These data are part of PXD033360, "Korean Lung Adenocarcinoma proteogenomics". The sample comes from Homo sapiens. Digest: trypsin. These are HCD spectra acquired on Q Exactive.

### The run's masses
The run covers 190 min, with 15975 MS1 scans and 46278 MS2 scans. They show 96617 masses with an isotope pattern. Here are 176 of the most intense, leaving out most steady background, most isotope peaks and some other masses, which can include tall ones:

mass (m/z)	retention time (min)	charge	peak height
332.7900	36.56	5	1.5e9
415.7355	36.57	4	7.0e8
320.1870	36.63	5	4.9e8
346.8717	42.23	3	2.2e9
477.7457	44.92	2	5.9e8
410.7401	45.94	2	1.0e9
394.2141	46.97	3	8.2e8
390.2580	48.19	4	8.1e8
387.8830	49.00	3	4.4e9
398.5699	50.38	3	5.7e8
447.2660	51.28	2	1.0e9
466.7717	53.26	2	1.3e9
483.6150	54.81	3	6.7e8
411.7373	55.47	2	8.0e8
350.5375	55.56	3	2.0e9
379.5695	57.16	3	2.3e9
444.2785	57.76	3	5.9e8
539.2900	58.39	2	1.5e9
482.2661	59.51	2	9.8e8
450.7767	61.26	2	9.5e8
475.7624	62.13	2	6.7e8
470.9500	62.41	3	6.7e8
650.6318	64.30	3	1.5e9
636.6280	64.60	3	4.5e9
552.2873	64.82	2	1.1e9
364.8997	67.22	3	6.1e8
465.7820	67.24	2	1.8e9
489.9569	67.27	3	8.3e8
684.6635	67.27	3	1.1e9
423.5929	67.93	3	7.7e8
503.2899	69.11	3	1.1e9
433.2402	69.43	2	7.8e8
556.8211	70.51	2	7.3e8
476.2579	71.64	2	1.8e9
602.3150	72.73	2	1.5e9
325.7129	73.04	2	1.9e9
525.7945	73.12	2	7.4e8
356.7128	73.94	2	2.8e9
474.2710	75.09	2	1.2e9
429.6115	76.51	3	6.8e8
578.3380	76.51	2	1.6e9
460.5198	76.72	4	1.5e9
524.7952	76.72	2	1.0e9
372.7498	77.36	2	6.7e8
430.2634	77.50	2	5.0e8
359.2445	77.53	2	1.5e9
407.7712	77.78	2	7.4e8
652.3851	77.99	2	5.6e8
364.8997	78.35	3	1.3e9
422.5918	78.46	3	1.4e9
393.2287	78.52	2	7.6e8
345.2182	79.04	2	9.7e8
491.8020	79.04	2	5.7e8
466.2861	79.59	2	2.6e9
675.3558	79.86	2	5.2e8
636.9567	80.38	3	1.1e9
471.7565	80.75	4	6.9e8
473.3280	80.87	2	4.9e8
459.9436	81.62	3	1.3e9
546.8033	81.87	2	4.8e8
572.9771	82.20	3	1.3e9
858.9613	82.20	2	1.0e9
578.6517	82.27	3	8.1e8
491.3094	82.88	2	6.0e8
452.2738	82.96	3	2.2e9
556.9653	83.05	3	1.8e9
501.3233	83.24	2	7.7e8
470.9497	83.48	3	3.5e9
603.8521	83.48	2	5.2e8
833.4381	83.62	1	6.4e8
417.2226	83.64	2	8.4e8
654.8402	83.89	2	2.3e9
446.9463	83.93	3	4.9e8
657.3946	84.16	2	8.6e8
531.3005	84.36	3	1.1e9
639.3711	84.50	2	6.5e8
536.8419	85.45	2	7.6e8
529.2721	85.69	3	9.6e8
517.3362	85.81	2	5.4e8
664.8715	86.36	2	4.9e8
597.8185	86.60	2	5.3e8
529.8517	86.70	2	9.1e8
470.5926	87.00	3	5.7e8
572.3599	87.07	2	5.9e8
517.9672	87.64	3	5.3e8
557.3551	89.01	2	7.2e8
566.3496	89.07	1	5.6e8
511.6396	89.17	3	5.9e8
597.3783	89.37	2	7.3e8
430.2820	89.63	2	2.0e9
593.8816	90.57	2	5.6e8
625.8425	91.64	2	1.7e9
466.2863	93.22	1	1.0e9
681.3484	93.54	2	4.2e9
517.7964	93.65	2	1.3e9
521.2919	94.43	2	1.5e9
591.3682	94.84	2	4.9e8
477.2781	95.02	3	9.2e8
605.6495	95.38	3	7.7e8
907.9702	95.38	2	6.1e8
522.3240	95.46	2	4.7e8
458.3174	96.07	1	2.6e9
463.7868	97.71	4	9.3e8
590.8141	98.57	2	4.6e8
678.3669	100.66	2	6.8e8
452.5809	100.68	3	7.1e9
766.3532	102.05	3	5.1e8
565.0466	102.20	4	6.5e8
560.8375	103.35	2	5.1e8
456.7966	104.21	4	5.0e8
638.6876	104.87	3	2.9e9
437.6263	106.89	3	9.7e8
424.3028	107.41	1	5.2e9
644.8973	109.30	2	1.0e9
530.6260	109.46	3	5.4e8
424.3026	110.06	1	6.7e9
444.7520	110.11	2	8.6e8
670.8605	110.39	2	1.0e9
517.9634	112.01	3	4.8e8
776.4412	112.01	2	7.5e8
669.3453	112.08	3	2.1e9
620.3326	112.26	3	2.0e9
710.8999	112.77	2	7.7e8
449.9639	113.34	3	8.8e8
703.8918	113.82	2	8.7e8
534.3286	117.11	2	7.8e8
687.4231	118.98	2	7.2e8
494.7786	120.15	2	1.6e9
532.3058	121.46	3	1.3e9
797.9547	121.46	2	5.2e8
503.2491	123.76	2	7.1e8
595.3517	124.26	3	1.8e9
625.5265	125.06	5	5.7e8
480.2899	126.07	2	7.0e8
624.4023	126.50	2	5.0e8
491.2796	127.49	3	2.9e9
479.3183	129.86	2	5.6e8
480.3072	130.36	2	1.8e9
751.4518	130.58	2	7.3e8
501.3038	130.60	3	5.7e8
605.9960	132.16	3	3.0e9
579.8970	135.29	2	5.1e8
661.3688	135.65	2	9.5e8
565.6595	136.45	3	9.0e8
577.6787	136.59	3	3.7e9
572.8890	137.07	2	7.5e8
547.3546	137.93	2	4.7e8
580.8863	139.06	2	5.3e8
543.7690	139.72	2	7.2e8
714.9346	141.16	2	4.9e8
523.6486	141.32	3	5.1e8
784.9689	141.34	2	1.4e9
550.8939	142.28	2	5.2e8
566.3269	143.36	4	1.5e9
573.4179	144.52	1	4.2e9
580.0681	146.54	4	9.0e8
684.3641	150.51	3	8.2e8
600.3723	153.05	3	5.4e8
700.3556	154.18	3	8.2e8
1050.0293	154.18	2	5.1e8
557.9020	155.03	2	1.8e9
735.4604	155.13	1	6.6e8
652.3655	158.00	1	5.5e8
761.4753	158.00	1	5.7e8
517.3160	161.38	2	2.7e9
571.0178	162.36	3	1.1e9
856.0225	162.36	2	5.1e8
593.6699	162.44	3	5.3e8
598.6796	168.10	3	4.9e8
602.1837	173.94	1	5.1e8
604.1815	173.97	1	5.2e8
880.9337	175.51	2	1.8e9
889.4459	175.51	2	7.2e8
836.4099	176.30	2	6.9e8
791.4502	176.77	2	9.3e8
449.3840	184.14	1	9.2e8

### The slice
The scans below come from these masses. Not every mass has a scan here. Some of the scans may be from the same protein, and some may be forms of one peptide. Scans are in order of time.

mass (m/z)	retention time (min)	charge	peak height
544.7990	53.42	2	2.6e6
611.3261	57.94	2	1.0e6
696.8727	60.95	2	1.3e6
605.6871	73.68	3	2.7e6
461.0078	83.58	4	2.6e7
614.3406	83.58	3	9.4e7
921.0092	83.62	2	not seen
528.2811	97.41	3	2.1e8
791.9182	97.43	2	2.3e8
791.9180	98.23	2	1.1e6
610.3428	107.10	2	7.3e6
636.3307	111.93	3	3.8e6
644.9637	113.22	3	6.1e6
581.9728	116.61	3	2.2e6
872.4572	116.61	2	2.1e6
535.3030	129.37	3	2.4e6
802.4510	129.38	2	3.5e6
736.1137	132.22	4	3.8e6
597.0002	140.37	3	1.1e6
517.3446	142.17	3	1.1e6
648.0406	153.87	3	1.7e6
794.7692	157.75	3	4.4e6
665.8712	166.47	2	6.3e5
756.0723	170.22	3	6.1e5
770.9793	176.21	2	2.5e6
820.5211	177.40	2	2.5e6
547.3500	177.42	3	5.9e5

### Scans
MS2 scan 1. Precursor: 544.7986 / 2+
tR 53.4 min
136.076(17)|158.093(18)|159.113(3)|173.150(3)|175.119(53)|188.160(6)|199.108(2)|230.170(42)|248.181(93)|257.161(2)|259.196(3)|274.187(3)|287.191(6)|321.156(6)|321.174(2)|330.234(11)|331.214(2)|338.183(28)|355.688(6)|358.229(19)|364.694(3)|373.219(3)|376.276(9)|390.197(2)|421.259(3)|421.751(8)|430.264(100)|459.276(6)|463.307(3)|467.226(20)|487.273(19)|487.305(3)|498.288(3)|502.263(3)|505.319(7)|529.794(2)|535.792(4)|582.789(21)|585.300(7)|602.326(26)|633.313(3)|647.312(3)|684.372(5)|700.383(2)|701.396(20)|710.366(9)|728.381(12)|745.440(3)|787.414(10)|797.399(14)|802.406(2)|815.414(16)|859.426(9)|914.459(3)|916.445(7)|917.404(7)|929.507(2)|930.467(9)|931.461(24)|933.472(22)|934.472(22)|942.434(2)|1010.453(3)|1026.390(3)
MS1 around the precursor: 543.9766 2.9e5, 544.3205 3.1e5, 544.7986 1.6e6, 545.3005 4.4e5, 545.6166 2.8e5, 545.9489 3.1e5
Peak assignments: 175.119 y1, 274.187 y2, 602.326 y6, 802.406 y8, 287.191 b1, 358.229 b2, 487.273 b3, 728.381 b6, 815.414 b7, 158.093 y1-NH3, 257.161 y2-NH3, 585.300 y6-NH3, 710.366 b6-H2O, 797.399 b7-H2O, 259.196 a1, 330.234 a2, 459.276 a3, 700.383 a6, 787.414 a7, 535.792 precursor-H2O 2+, 230.170 whole tag
Candidates, best first:
#1 (tmt)-GAEGPSSVR: 99%
From: Ephrin type-B receptor 4 (EPHB4, P54760)

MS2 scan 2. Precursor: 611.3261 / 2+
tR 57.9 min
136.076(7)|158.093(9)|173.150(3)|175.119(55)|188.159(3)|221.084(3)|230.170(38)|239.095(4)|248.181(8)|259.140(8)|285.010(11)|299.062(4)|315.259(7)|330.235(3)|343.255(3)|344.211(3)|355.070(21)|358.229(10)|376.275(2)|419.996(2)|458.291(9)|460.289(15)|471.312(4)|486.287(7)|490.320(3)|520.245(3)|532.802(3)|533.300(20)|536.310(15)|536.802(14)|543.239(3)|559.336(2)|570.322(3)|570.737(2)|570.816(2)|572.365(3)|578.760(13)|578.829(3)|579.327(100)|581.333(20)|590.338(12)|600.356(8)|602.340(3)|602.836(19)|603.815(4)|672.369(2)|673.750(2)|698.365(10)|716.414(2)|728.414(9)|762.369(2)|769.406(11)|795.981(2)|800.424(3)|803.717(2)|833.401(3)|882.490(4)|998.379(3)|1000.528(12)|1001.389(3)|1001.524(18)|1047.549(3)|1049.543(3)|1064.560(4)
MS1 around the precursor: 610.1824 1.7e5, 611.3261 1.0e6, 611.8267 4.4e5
Peak assignments: 175.119 y1, 460.289 y4, 358.229 b1, 486.287 b2, 762.369 b4, 833.401 b5, 158.093 y1-NH3, 259.140 y2-NH3, 672.369 y6-CH4SO, 800.424 y7-CH4SO, 698.365 b4-CH4SO, 769.406 b5-CH4SO, 882.490 b6-CH4SO, 330.235 a1, 458.291 a2, 579.327 precursor-CH4SO 2+, 230.170 whole tag
Candidates, best first:
#1 (tmt)-QQM(ox)EALTR: 70%
From: C-type lectin domain family 11 member A (CLEC11A, Q9Y240), if the peptide is right

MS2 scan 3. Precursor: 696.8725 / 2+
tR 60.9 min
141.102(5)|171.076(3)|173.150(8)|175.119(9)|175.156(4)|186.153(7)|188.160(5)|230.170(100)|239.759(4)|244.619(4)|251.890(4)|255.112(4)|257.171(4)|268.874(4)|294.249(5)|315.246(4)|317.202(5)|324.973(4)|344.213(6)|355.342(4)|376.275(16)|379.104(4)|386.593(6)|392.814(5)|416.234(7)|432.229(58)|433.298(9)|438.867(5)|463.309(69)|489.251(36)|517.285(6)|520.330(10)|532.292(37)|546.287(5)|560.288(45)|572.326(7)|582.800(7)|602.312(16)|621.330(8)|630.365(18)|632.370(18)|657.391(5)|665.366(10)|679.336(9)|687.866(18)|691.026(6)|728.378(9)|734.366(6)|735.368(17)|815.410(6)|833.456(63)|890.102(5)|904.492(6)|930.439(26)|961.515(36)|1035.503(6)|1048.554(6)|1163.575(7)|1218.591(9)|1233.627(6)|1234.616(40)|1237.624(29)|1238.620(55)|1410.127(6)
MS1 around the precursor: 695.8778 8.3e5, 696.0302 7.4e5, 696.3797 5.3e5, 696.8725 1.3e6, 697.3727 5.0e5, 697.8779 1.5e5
Peak assignments: 376.275 y1, 463.309 y2, 665.366 y4, 833.456 y6, 904.492 y7, 961.515 y8, 317.202 b1, 432.229 b2, 489.251 b3, 560.288 b4, 728.378 b6, 815.410 b7, 930.439 b8, 532.292 a4, 687.866 precursor-H2O 2+, 230.170 whole tag
Candidates, best first:
#1 (tmt)-SDGAPASDSK(tmt): 99%
From: Brain acid soluble protein 1 (BASP1, P80723)

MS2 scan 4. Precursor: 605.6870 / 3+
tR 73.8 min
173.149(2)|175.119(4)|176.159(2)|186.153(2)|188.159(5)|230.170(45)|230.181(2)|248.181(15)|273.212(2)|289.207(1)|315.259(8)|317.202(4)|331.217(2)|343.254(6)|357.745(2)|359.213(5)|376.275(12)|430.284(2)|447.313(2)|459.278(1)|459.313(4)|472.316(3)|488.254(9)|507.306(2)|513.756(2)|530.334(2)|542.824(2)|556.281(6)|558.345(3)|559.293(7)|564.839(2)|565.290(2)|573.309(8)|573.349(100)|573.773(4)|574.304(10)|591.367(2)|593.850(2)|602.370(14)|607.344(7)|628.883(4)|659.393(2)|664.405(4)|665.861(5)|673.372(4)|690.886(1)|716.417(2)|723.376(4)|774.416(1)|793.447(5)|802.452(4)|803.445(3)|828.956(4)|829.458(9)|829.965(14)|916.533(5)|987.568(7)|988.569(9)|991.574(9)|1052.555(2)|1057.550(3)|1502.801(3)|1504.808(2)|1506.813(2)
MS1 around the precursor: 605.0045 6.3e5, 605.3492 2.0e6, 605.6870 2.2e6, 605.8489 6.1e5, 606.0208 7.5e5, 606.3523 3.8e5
Peak assignments: 376.275 y1, 602.370 y3, 802.452 y5, 628.883 y7 2+, 664.405 y8 2+, 359.213 b1, 488.254 b2, 559.293 b3, 507.306 b5 2+, 542.824 b6 2+, 607.344 b7 2+, 331.217 a1, 230.170 whole tag
Candidates, best first:
#1 (tmt)-EEAPK(tmt)AEPEK(tmt): 99%
From: Brain acid soluble protein 1 (BASP1, P80723)

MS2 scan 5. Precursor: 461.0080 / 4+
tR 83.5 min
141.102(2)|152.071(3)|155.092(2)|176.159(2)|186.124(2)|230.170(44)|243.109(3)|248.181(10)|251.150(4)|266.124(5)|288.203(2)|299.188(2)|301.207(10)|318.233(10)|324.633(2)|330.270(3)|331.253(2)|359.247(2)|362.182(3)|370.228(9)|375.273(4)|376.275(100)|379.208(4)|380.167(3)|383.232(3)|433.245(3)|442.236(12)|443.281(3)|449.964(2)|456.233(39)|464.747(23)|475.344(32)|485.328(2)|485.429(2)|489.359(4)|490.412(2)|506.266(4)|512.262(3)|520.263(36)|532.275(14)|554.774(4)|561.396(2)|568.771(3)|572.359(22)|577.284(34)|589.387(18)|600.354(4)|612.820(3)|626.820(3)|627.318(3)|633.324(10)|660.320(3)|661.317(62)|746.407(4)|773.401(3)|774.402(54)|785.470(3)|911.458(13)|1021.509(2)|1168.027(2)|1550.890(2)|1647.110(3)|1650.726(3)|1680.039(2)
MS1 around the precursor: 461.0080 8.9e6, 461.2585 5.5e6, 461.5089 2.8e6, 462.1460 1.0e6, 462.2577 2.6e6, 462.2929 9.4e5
Peak assignments: 376.275 y1, 475.344 y2, 589.387 y3, 301.207 b1, 532.275 b3, 661.317 b4, 774.402 b5, 911.458 b6, 456.233 b6 2+, 520.263 b7 2+, 577.284 b8 2+, 626.820 b9 2+, 359.247 y1-NH3, 572.359 y3-NH3, 785.470 y5-NH3, 1021.509 b7-H2O, 568.771 b8-NH3 2+, 433.245 a2, 633.324 a4, 746.407 a5, 243.109 int. QN, 251.150 int. LH, 266.124 int. HQ, 379.208 int. LHQ, 380.167 int. HQN, 230.170 whole tag, 627.318 b9 2+ isotope
Candidates, best first:
#1 (tmt)-AC(cam)AELHQNVNVK(tmt): 99%
From: Vacuolar protein sorting-associated protein 35 (VPS35, Q96QK1)

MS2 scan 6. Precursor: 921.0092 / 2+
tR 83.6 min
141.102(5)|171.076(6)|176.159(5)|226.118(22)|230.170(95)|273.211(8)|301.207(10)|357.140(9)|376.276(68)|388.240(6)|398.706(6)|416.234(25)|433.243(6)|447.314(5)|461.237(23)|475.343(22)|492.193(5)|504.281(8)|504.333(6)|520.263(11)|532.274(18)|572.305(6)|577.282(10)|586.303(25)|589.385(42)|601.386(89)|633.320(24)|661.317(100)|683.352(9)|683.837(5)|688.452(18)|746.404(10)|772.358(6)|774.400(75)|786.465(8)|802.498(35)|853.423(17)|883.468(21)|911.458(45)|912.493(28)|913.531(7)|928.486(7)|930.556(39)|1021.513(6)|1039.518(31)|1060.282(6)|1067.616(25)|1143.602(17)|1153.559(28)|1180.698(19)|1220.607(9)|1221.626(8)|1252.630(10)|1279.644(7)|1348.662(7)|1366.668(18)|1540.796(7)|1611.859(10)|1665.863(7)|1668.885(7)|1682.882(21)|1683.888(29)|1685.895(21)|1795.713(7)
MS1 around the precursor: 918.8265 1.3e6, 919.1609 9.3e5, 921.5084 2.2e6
The same neutral mass as scan 5, in a different charge state and at about the same time. The peaks in common include scan 5's b4, b5, b6, b7 2+, b8 2+, y1, y2 and y3.
Peak assignments: 376.276 y1, 475.343 y2, 589.385 y3, 688.452 y4, 802.498 y5, 930.556 y6, 1067.616 y7, 1180.698 y8, 1540.796 y11, 301.207 b1, 461.237 b2, 532.274 b3, 661.317 b4, 774.400 b5, 911.458 b6, 1039.518 b7, 520.263 b7 2+, 1153.559 b8, 577.282 b8 2+, 1252.630 b9, 1366.668 b10, 683.837 b10 2+, 913.531 y6-NH3, 1021.513 b7-H2O, 1348.662 b10-H2O, 273.211 a1, 433.243 a2, 504.281 a3, 633.320 a4, 746.404 a5, 883.468 a6, 912.493 precursor-NH3 2+, 230.170 whole tag
Candidates, best first:
#1 (tmt)-AC(cam)AELHQNVNVK(tmt): 99%
From: Vacuolar protein sorting-associated protein 35 (VPS35, Q96QK1)

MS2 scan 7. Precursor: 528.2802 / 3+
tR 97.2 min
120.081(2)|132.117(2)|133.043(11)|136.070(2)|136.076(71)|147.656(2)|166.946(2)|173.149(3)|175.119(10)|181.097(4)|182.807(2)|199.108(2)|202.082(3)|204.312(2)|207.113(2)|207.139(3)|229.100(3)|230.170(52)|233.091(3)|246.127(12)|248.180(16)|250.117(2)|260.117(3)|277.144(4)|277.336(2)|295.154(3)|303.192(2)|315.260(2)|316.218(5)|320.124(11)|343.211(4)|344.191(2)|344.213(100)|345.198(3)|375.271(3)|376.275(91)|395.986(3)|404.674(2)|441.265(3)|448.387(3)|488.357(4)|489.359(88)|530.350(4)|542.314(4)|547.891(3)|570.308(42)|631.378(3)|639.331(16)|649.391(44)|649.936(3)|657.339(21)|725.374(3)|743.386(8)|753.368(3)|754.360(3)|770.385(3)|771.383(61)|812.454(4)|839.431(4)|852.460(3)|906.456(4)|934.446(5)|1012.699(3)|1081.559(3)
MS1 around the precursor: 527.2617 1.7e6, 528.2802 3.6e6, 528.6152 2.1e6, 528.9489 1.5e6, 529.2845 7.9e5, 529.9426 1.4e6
Peak assignments: 376.275 y1, 489.359 y2, 649.391 y3, 812.454 y4, 344.213 b1, 441.265 b2, 570.308 b3, 657.339 b4, 771.383 b5, 934.446 b6, 631.378 y3-H2O, 639.331 b4-H2O, 753.368 b5-H2O, 754.360 b5-NH3, 316.218 a1, 542.314 a3, 743.386 a5, 906.456 a6, 202.082 int. SN, 133.043 C(cam) immonium, 136.076 Y immonium, 230.170 whole tag
Candidates, best first:
#1 (tmt)-NPESNYC(cam)LK(tmt): 99%
From: All-trans-retinol dehydrogenase [NAD(+)] ADH1B (ADH1B, P00325) (or a close relative)

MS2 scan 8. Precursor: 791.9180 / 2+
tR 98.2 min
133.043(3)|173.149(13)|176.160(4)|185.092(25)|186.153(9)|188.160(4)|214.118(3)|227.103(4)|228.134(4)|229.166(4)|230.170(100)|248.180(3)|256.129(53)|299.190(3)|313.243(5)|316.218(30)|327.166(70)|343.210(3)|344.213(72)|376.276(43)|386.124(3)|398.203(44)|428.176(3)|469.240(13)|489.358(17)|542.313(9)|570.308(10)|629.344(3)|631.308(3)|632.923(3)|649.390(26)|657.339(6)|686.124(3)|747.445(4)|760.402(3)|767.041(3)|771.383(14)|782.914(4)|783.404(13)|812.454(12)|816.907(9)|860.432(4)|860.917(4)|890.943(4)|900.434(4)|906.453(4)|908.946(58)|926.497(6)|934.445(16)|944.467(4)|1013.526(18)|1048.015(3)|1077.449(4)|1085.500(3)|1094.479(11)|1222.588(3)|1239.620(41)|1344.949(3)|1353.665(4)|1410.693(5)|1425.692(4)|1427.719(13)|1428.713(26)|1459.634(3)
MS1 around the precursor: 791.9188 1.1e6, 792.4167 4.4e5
The same neutral mass as scan 7, in a different charge state. Shared peaks include scan 7's b3, b4, b5, b6, y1, y2, y3 and y4.
Peak assignments: 376.276 y1, 489.358 y2, 649.390 y3, 812.454 y4, 926.497 y5, 1013.526 y6, 1239.620 y8, 344.213 b1, 570.308 b3, 657.339 b4, 771.383 b5, 934.445 b6, 1094.479 b7, 1222.588 y8-NH3, 1077.449 b7-NH3, 316.218 a1, 542.313 a3, 629.344 a4, 906.453 a6, 782.914 precursor-H2O 2+, 783.404 precursor-NH3 2+, 428.176 int. PESN, 133.043 C(cam) immonium, 230.170 whole tag
Candidates, best first:
#1 (tmt)-NPESNYC(cam)LK(tmt): 99%
From: All-trans-retinol dehydrogenase [NAD(+)] ADH1B (ADH1B, P00325) (or a close relative)

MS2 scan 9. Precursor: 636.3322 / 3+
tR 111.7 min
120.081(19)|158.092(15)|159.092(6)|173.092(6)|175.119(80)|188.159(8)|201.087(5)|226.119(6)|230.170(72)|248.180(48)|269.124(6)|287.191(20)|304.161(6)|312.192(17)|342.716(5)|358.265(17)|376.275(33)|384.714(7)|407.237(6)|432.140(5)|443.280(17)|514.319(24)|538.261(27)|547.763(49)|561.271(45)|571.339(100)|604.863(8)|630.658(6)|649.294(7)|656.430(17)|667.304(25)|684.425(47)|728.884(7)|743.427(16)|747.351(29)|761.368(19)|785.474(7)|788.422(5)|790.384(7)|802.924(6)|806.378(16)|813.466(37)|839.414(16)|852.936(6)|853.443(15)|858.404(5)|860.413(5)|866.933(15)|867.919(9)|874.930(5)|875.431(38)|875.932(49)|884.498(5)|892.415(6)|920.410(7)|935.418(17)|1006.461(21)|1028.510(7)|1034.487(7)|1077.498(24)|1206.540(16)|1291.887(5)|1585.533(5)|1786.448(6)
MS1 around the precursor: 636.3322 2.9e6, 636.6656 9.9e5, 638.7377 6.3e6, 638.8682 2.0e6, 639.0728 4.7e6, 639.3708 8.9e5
Peak assignments: 175.119 y1, 304.161 y2, 226.119 y3 2+, 538.261 y4, 667.304 y5, 547.763 y9 2+, 761.368 y14 2+, 287.191 b1, 443.280 b3, 514.319 b4, 571.339 b5, 684.425 b6, 813.466 b7, 884.498 b8, 728.884 b13 2+, 866.933 b15 2+, 158.092 y1-NH3, 649.294 y5-H2O, 806.378 y6-NH3, 935.418 y7-NH3, 1006.461 y8-NH3, 1077.498 y9-NH3, 1206.540 y10-NH3, 358.265 a2, 656.430 a6, 785.474 a7, 630.658 precursor-NH3 3+, 173.092 int. EA-CO, 201.087 int. EA, 120.081 F immonium, 230.170 whole tag
Candidates, best first:
#1 (tmt)-GVGAGLEAAERESFER: 99%
From: Huntingtin-interacting protein 1 (HIP1, O00291)

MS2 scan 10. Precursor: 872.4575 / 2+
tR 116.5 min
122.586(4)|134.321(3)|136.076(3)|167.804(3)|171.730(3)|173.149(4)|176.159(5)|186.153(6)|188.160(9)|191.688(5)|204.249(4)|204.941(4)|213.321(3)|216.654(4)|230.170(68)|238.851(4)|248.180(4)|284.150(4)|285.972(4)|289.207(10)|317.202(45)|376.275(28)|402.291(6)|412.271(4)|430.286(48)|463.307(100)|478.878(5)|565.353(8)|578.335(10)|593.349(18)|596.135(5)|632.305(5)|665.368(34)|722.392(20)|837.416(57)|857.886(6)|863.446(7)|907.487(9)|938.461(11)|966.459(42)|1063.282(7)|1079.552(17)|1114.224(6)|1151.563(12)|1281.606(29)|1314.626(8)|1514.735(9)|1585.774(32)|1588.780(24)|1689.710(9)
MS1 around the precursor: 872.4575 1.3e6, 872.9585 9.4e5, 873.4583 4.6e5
Peak assignments: 376.275 y1, 463.307 y2, 578.335 y3, 665.368 y4, 907.487 y6, 1151.563 y8, 1314.626 y9, 317.202 b1, 430.286 b2, 593.349 b3, 722.392 b4, 837.416 b5, 966.459 b6, 1079.552 b7, 1281.606 b9, 412.271 b2-H2O, 289.207 a1, 402.291 a2, 565.353 a3, 938.461 a6, 863.446 precursor-H2O 2+, 136.076 Y immonium, 230.170 whole tag
Candidates, best first:
#1 (tmt)-SLYEDEISDSK(tmt): 99%
From: Vacuolar protein sorting-associated protein 35 (VPS35, Q96QK1)

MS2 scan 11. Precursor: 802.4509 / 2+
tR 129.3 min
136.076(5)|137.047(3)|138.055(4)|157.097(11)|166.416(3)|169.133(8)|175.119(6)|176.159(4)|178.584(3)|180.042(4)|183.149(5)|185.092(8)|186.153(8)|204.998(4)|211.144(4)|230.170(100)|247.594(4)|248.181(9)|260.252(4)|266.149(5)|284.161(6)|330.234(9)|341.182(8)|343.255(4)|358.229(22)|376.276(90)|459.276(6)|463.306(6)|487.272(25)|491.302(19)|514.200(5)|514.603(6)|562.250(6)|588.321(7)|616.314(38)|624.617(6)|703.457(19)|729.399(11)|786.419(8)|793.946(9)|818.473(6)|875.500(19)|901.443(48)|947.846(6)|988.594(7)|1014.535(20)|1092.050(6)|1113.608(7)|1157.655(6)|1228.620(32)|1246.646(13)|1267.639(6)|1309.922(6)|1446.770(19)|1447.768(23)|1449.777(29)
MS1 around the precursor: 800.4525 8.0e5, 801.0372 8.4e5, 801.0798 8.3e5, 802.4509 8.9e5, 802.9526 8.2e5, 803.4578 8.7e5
Peak assignments: 376.276 y1, 491.302 y2, 703.457 y4, 818.473 y5, 875.500 y6, 988.594 y7, 358.229 b1, 487.272 b2, 616.314 b3, 729.399 b4, 786.419 b5, 901.443 b6, 1014.535 b7, 1113.608 b8, 1228.620 b9, 330.234 a1, 459.276 a2, 588.321 a3, 793.946 precursor-NH3 2+, 230.170 whole tag
Candidates, best first:
#1 (tmt)-QEELGDLVDK(tmt): 99%
From: Huntingtin-interacting protein 1 (HIP1, O00291)

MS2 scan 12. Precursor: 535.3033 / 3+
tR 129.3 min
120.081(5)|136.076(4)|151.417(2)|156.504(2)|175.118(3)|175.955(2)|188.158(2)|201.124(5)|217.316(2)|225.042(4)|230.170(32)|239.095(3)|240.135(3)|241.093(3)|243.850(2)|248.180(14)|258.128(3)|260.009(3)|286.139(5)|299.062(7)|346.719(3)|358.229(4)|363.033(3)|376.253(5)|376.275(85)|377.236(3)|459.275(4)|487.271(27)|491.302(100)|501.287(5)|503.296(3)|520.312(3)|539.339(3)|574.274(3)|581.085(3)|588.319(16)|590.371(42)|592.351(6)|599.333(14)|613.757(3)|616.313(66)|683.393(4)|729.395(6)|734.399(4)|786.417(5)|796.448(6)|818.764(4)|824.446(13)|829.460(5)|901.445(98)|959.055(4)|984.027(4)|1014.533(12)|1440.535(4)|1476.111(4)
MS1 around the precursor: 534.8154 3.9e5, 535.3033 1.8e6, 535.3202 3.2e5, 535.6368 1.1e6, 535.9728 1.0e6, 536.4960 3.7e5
The same neutral mass as scan 11, at another charge and at about the same time. The peaks in common include that scan's b2, b3, b4, b5, b6, b7, y1 and y2.
Peak assignments: 376.275 y1, 491.302 y2, 590.371 y3, 358.229 b1, 487.271 b2, 616.313 b3, 729.395 b4, 786.417 b5, 901.445 b6, 1014.533 b7, 459.275 a2, 588.319 a3, 286.139 int. LGD, 230.170 whole tag
Candidates, best first:
#1 (tmt)-QEELGDLVDK(tmt): 99%
From: Huntingtin-interacting protein 1 (HIP1, O00291)

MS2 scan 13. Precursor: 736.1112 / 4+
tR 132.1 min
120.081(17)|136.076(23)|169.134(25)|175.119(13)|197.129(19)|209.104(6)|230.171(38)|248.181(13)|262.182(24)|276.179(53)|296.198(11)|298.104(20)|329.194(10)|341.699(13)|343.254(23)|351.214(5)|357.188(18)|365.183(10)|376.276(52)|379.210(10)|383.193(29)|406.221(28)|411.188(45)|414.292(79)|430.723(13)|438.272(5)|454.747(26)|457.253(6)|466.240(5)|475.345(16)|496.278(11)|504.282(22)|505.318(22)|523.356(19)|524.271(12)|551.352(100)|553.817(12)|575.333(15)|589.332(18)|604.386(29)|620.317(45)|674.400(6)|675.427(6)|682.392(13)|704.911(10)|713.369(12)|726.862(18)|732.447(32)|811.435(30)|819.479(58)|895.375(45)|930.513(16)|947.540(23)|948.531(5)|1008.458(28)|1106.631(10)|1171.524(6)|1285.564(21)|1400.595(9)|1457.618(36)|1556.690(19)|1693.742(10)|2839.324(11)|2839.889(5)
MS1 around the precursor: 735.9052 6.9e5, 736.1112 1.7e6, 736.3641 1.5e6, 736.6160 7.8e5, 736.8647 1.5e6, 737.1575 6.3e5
Peak assignments: 175.119 y1, 329.194 y3, 457.253 y4, 620.317 y5, 895.375 y7, 1008.458 y8, 1171.524 y9, 1285.564 y10, 1400.595 y11, 1457.618 y12, 1556.690 y13, 1693.742 y14, 343.254 b1, 414.292 b2, 551.352 b3, 276.179 b3 2+, 682.392 b4, 341.699 b4 2+, 811.435 b5, 406.221 b5 2+, 454.747 b6 2+, 504.282 b7 2+, 1106.631 b8, 553.817 b8 2+, 589.332 b9 2+, 523.356 a3, 169.134 int. PV-CO, 197.129 int. PV, 209.104 int. AH, 296.198 int. PVV, 379.210 int. VAAH, 438.272 int. PVVAA, 575.333 int. PVVAAH, 136.076 Y immonium, 230.171 whole tag
Candidates, best first:
#1 (tmt)-LAHMEPVVAAHVGDNYLC(cam)DYQGPR: 99%
From: Haloacid dehalogenase-like hydrolase domain-containing protein 3 (HDHD3, Q9BSH5)

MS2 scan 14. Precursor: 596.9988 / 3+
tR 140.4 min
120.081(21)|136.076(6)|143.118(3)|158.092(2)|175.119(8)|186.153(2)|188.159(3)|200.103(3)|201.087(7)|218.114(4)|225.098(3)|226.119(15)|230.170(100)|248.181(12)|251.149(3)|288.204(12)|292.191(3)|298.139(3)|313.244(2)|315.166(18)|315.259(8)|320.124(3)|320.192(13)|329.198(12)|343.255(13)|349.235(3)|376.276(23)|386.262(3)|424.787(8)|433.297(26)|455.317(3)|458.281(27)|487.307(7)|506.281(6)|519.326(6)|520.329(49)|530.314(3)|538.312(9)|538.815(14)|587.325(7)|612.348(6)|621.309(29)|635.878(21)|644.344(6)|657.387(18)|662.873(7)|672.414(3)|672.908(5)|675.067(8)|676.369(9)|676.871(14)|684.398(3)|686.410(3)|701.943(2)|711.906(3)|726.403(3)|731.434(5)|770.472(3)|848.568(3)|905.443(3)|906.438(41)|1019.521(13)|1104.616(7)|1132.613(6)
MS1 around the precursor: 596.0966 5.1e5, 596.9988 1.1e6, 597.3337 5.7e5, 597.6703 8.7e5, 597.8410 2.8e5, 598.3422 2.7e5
Peak assignments: 376.276 y1, 433.297 y2, 520.329 y3, 657.387 y4, 329.198 y4 2+, 770.472 y5, 343.255 b1, 458.281 b2, 587.325 b3, 644.344 b4, 906.438 b6, 1019.521 b7, 1132.613 b8, 320.192 y4-H2O 2+, 315.259 a1, 1104.616 a8, 225.098 int. HS, 251.149 int. LH, 320.124 int. GFD, 120.081 F immonium, 230.170 whole tag
Candidates, best first:
#1 (tmt)-IN(deam)EGFDLLHSGK(tmt): 99%
From: All-trans-retinol dehydrogenase [NAD(+)] ADH1B (ADH1B, P00325) (or a close relative)

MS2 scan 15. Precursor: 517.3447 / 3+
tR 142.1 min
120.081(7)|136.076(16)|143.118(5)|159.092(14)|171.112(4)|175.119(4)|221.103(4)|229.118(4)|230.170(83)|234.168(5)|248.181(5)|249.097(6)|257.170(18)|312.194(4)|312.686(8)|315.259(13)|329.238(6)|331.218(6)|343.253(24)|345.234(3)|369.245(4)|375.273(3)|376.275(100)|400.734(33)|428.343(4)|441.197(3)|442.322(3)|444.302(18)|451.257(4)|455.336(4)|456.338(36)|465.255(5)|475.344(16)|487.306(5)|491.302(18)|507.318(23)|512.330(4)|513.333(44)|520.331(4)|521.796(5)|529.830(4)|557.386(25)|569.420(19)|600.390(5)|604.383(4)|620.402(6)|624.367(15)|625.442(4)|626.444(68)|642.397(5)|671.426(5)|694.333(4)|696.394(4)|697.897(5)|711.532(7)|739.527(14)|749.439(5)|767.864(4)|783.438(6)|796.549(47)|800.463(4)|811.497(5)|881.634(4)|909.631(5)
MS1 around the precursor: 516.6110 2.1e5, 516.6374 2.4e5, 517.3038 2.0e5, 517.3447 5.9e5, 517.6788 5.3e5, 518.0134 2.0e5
Peak assignments: 376.275 y1, 513.333 y2, 257.170 y2 2+, 811.497 y5, 491.302 y7 2+, 604.383 y9 2+, 343.253 b1, 456.338 b2, 569.420 b3, 626.444 b4, 739.527 b5, 796.549 b6, 909.631 b7, 624.367 y3-NH3, 312.686 y3-NH3 2+, 315.259 a1, 428.343 a2, 711.532 a5, 881.634 a7, 143.118 int. LG-CO, 171.112 int. LG, 230.170 whole tag
Candidates, best first:
#1 (tmt)-LLLGIGLQHK(tmt): 99%
From: RNA cytidine acetyltransferase (NAT10, Q9H0A0)

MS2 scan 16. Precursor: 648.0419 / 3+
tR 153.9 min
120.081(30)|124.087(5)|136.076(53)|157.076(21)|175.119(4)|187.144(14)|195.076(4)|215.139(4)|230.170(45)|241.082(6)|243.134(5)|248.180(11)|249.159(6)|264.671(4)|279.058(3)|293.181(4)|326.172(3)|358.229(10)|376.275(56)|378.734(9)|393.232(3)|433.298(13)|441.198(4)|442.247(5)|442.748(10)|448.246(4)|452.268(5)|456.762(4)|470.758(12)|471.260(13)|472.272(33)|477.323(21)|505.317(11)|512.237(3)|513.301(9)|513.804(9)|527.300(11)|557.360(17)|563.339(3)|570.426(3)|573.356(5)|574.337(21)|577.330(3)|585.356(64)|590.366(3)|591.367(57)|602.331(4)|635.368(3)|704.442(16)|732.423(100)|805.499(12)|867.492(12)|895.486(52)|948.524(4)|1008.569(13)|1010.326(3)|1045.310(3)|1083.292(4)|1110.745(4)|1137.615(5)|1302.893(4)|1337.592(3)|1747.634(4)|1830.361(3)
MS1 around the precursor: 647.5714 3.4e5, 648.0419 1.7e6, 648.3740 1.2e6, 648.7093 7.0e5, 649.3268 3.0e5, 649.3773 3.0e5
Peak assignments: 376.275 y1, 477.323 y2, 591.367 y3, 805.499 y5, 358.229 b1, 472.272 b2, 585.356 b3, 732.423 b4, 895.486 b5, 1008.569 b6, 1137.615 b7, 573.356 y3-H2O, 574.337 y3-NH3, 557.360 a3, 867.492 a5, 187.144 int. TL-CO, 215.139 int. TL, 243.134 int. LE, 120.081 F immonium, 136.076 Y immonium, 230.170 whole tag
Candidates, best first:
#1 (tmt)-QNLFYLETLNTK(tmt): 99%
From: Exportin-6 (XPO6, Q96QU8)

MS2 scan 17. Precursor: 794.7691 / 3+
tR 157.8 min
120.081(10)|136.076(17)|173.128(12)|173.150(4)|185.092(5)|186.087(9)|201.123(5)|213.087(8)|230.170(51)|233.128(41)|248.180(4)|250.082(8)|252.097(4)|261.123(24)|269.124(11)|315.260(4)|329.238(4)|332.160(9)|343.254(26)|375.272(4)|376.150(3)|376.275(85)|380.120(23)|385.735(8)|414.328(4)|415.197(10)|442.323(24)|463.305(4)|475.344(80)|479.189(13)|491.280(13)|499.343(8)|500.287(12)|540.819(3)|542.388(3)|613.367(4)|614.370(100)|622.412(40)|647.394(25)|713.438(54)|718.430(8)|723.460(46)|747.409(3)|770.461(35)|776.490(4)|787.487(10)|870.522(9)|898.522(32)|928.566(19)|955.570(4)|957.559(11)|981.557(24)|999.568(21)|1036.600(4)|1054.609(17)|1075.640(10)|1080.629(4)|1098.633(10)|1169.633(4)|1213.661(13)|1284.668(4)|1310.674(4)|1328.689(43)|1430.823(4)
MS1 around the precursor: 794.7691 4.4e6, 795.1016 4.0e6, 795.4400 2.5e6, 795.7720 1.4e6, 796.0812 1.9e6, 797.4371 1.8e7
Peak assignments: 376.275 y1, 475.344 y2, 622.412 y3, 723.460 y4, 957.559 y6, 1054.609 y7, 1169.633 y8, 1284.668 y9, 343.254 b1, 442.323 b2, 499.343 b3, 614.370 b4, 713.438 b5, 770.461 b6, 898.522 b7, 999.568 b8, 1098.633 b9, 1213.661 b10, 1328.689 b11, 776.490 y5-H2O, 1036.600 y7-H2O, 981.557 b8-H2O, 1080.629 b9-H2O, 1310.674 b11-H2O, 315.260 a1, 414.328 a2, 870.522 a7, 173.128 int. TV-CO, 185.092 int. DP-CO, 186.087 int. GQ, 201.123 int. TV, 213.087 int. DP, 233.128 int. PY-CO, 261.123 int. PY, 332.160 int. PYA, 376.150 int. DPY, 120.081 F immonium, 136.076 Y immonium, 230.170 whole tag
Candidates, best first:
#1 (tmt)-LVGDVGQTVDDPYATFVK(tmt): 99%
From: Cofilin-1 (CFL1, P23528)

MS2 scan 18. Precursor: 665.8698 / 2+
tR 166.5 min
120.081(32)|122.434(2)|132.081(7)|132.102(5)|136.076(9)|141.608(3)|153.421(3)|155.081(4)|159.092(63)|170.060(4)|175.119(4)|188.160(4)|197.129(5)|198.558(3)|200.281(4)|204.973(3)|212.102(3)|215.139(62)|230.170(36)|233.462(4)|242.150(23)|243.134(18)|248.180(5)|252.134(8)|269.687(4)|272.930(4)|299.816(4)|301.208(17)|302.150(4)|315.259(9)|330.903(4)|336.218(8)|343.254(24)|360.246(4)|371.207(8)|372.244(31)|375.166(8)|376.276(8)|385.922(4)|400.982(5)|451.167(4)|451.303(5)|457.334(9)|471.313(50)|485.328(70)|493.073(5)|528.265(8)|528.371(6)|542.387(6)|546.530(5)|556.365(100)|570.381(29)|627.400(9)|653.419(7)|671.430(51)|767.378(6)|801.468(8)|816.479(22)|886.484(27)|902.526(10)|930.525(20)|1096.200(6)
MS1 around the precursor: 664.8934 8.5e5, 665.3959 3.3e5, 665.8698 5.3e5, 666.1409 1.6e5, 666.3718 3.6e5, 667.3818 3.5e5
Peak assignments: 215.139 y2, 301.208 b1, 372.244 b2, 485.328 b3, 556.365 b4, 653.419 b5, 816.479 b6, 930.525 b7, 197.129 y2-H2O, 457.334 a3, 528.371 a4, 902.526 a7, 375.166 int. PYN, 136.076 Y immonium, 159.092 W immonium, 230.170 whole tag
Candidates, best first:
#1 (tmt)-AALAPYNWPV: 99%
From: C-type lectin domain family 11 member A (CLEC11A, Q9Y240)

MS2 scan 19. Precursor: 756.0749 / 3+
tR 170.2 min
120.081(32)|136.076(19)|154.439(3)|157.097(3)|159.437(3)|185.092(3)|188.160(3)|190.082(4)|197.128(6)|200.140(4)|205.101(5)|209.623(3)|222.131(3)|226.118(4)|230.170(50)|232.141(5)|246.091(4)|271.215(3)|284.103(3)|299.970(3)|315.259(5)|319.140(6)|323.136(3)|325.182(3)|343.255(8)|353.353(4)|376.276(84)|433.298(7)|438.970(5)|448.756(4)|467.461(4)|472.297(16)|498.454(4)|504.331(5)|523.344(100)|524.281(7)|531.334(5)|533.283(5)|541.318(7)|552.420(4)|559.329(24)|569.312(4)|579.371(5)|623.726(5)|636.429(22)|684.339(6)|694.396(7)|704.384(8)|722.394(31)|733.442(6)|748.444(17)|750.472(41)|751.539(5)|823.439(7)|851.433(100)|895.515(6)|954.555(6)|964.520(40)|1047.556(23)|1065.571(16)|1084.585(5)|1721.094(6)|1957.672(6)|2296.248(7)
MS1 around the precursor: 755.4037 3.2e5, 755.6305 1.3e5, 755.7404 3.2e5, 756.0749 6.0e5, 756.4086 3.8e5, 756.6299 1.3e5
Peak assignments: 376.276 y1, 523.344 y2, 636.429 y3, 750.472 y4, 954.555 y6, 343.255 b1, 472.297 b2, 559.329 b3, 722.394 b4, 851.433 b5, 964.520 b6, 1065.571 b7, 733.442 y4-NH3, 541.318 b3-H2O, 704.384 b4-H2O, 1047.556 b7-H2O, 315.259 a1, 531.334 a3, 694.396 a4, 823.439 a5, 246.091 int. MN, 319.140 int. NGF, 120.081 F immonium, 136.076 Y immonium, 230.170 whole tag
Candidates, best first:
#1 (tmt)-LESYEITMNGFNLFK(tmt) picked at isotope +2: 99%
From: Ubiquitin carboxyl-terminal hydrolase 24 (USP24, Q9UPU5)

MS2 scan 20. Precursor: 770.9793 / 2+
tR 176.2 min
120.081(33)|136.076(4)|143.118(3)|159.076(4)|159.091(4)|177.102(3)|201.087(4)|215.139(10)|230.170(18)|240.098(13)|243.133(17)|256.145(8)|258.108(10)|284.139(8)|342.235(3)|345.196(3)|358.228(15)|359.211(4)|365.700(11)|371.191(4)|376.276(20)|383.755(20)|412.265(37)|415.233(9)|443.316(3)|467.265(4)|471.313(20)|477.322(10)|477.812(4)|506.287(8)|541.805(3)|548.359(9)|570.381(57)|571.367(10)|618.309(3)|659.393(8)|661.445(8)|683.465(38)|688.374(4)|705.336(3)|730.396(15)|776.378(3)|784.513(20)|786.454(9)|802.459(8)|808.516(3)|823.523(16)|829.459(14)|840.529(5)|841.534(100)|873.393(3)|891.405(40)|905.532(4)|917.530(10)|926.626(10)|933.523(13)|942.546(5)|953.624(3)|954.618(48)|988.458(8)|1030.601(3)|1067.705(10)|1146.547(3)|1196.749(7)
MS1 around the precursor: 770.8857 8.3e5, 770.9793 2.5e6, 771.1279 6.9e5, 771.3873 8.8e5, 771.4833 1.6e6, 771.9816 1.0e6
Peak assignments: 358.228 b1, 471.313 b2, 570.381 b3, 683.465 b4, 784.513 b5, 841.534 b6, 954.618 b7, 1067.705 b8, 1196.749 b9, 823.523 b6-H2O, 443.316 a2, 926.626 a7, 159.076 int. TG, 215.139 int. LT, 240.098 int. EQ-H2O, 243.133 int. LE, 258.108 int. EQ, 371.191 int. LEQ, 230.170 whole tag
Candidates, best first:
#1 (tmt)-QIVLTGILEQVV: 99%
From: Vacuolar protein sorting-associated protein 35 (VPS35, Q96QK1)

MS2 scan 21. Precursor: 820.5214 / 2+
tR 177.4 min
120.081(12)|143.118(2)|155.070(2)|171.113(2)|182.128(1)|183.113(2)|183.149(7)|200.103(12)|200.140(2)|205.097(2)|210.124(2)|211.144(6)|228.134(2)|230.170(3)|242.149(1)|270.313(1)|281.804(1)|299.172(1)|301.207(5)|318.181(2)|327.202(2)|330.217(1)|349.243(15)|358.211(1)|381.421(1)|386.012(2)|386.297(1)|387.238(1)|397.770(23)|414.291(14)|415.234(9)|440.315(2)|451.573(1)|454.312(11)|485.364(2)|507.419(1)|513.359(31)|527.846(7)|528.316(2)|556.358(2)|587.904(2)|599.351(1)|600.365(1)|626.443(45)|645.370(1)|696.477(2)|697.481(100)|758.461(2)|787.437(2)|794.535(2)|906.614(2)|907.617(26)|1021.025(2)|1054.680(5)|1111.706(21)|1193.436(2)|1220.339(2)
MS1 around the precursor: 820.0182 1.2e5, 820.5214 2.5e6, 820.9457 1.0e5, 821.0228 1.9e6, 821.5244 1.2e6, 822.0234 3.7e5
Peak assignments: 301.207 b1, 414.291 b2, 513.359 b3, 626.443 b4, 697.481 b5, 794.535 b6, 907.617 b7, 1054.680 b8, 1111.706 b9, 327.202 y3-H2O, 386.297 a2, 485.364 a3, 143.118 int. GI-CO, 171.113 int. GI, 183.149 int. PL-CO, 200.103 int. AQ, 200.140 int. QV-CO, 205.097 int. FG, 211.144 int. PL, 228.134 int. QV, 242.149 int. GIA, 299.172 int. AQV, 318.181 int. LFG, 358.211 int. PLF, 415.234 int. PLFG, 528.316 int. PLFGI, 599.351 int. PLFGIA, 120.081 F immonium, 230.170 whole tag
Candidates, best first:
#1 (tmt)-ALVIAPLFGIAQVV: 99%
From: Mitochondrial glutamate carrier 1 (SLC25A22, Q9H936)

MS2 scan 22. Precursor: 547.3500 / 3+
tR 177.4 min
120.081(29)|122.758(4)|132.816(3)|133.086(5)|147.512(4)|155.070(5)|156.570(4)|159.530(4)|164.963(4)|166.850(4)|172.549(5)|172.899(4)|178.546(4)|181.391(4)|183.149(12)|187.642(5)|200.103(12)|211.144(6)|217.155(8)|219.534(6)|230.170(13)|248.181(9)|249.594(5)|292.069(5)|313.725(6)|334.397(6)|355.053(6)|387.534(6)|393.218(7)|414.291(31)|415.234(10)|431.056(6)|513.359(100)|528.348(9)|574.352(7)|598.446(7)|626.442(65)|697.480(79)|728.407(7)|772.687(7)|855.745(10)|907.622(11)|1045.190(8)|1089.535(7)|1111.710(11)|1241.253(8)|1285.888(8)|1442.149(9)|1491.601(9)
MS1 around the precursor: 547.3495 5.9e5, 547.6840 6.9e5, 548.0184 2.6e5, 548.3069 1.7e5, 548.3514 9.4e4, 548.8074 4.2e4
Same neutral mass as scan 21, at another charge and at about the same time. Shared peaks include that scan's b2, b3, b4, b5, b7 and b9.
Peak assignments: 217.155 y2, 414.291 b2, 513.359 b3, 626.442 b4, 697.480 b5, 907.622 b7, 1111.710 b9, 598.446 a4, 183.149 int. PL-CO, 200.103 int. AQ, 211.144 int. PL, 415.234 int. PLFG, 120.081 F immonium, 230.170 whole tag
Candidates, best first:
#1 (tmt)-ALVIAPLFGIAQVV: 99%
From: Mitochondrial glutamate carrier 1 (SLC25A22, Q9H936)

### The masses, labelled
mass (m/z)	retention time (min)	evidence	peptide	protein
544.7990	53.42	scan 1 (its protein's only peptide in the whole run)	(tmt)-GAEGPSSVR	EPHB4 (rests on one peptide)
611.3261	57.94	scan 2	(tmt)-QQM(ox)EALTR (uncertain)	CLEC11A, if the peptide is right
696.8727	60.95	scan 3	(tmt)-SDGAPASDSK(tmt)	BASP1
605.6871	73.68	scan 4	(tmt)-EEAPK(tmt)AEPEK(tmt)	BASP1
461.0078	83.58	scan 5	(tmt)-AC(cam)AELHQNVNVK(tmt)	VPS35
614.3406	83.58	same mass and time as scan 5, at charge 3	(tmt)-AC(cam)AELHQNVNVK(tmt)	VPS35
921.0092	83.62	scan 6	(tmt)-AC(cam)AELHQNVNVK(tmt)	VPS35
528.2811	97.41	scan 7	(tmt)-NPESNYC(cam)LK(tmt)	ADH1B (or a close relative)
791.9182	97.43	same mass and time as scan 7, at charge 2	(tmt)-NPESNYC(cam)LK(tmt)	ADH1B (or a close relative)
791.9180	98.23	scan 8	(tmt)-NPESNYC(cam)LK(tmt)	ADH1B (or a close relative)
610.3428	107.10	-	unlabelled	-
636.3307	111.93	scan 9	(tmt)-GVGAGLEAAERESFER	HIP1
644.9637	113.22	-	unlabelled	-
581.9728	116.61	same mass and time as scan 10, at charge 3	(tmt)-SLYEDEISDSK(tmt)	VPS35
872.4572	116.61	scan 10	(tmt)-SLYEDEISDSK(tmt)	VPS35
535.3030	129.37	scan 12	(tmt)-QEELGDLVDK(tmt)	HIP1
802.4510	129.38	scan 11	(tmt)-QEELGDLVDK(tmt)	HIP1
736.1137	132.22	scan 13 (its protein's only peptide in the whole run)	(tmt)-LAHMEPVVAAHVGDNYLC(cam)DYQGPR	HDHD3 (rests on one peptide)
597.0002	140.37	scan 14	(tmt)-IN(deam)EGFDLLHSGK(tmt)	ADH1B (or a close relative)
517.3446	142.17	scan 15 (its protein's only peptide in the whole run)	(tmt)-LLLGIGLQHK(tmt)	NAT10 (rests on one peptide)
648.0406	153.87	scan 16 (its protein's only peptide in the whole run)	(tmt)-QNLFYLETLNTK(tmt)	XPO6 (rests on one peptide)
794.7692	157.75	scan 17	(tmt)-LVGDVGQTVDDPYATFVK(tmt)	CFL1
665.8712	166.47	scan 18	(tmt)-AALAPYNWPV	CLEC11A
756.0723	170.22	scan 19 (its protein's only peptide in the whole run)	(tmt)-LESYEITMNGFNLFK(tmt) picked at isotope +2	USP24 (rests on one peptide)
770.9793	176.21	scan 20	(tmt)-QIVLTGILEQVV	VPS35
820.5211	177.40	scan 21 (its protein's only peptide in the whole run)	(tmt)-ALVIAPLFGIAQVV	SLC25A22 (rests on one peptide)
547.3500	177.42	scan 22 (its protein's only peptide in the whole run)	(tmt)-ALVIAPLFGIAQVV	SLC25A22 (rests on one peptide)

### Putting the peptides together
- Scans 3 and 4: 2 peptides of Brain acid soluble protein 1 (BASP1, P80723). These scans cover residues 80-89 and 164-173 of its 227 residues.
- Scans 5, 6, 10 and 20: 3 peptides of Vacuolar protein sorting-associated protein 35 (VPS35, Q96QK1). These scans cover residues 240-251, 285-296 and 612-622 of its 796 residues.
- Scans 7, 8 and 14: 2 peptides of All-trans-retinol dehydrogenase [NAD(+)] ADH1B (ADH1B, P00325). These scans cover residues 106-114 and 356-367 of its 375 residues. Each could also come from a close relative.
- Scans 9, 11 and 12: 2 peptides of Huntingtin-interacting protein 1 (HIP1, O00291). These scans cover residues 23-38 and 776-785 of its 1037 residues.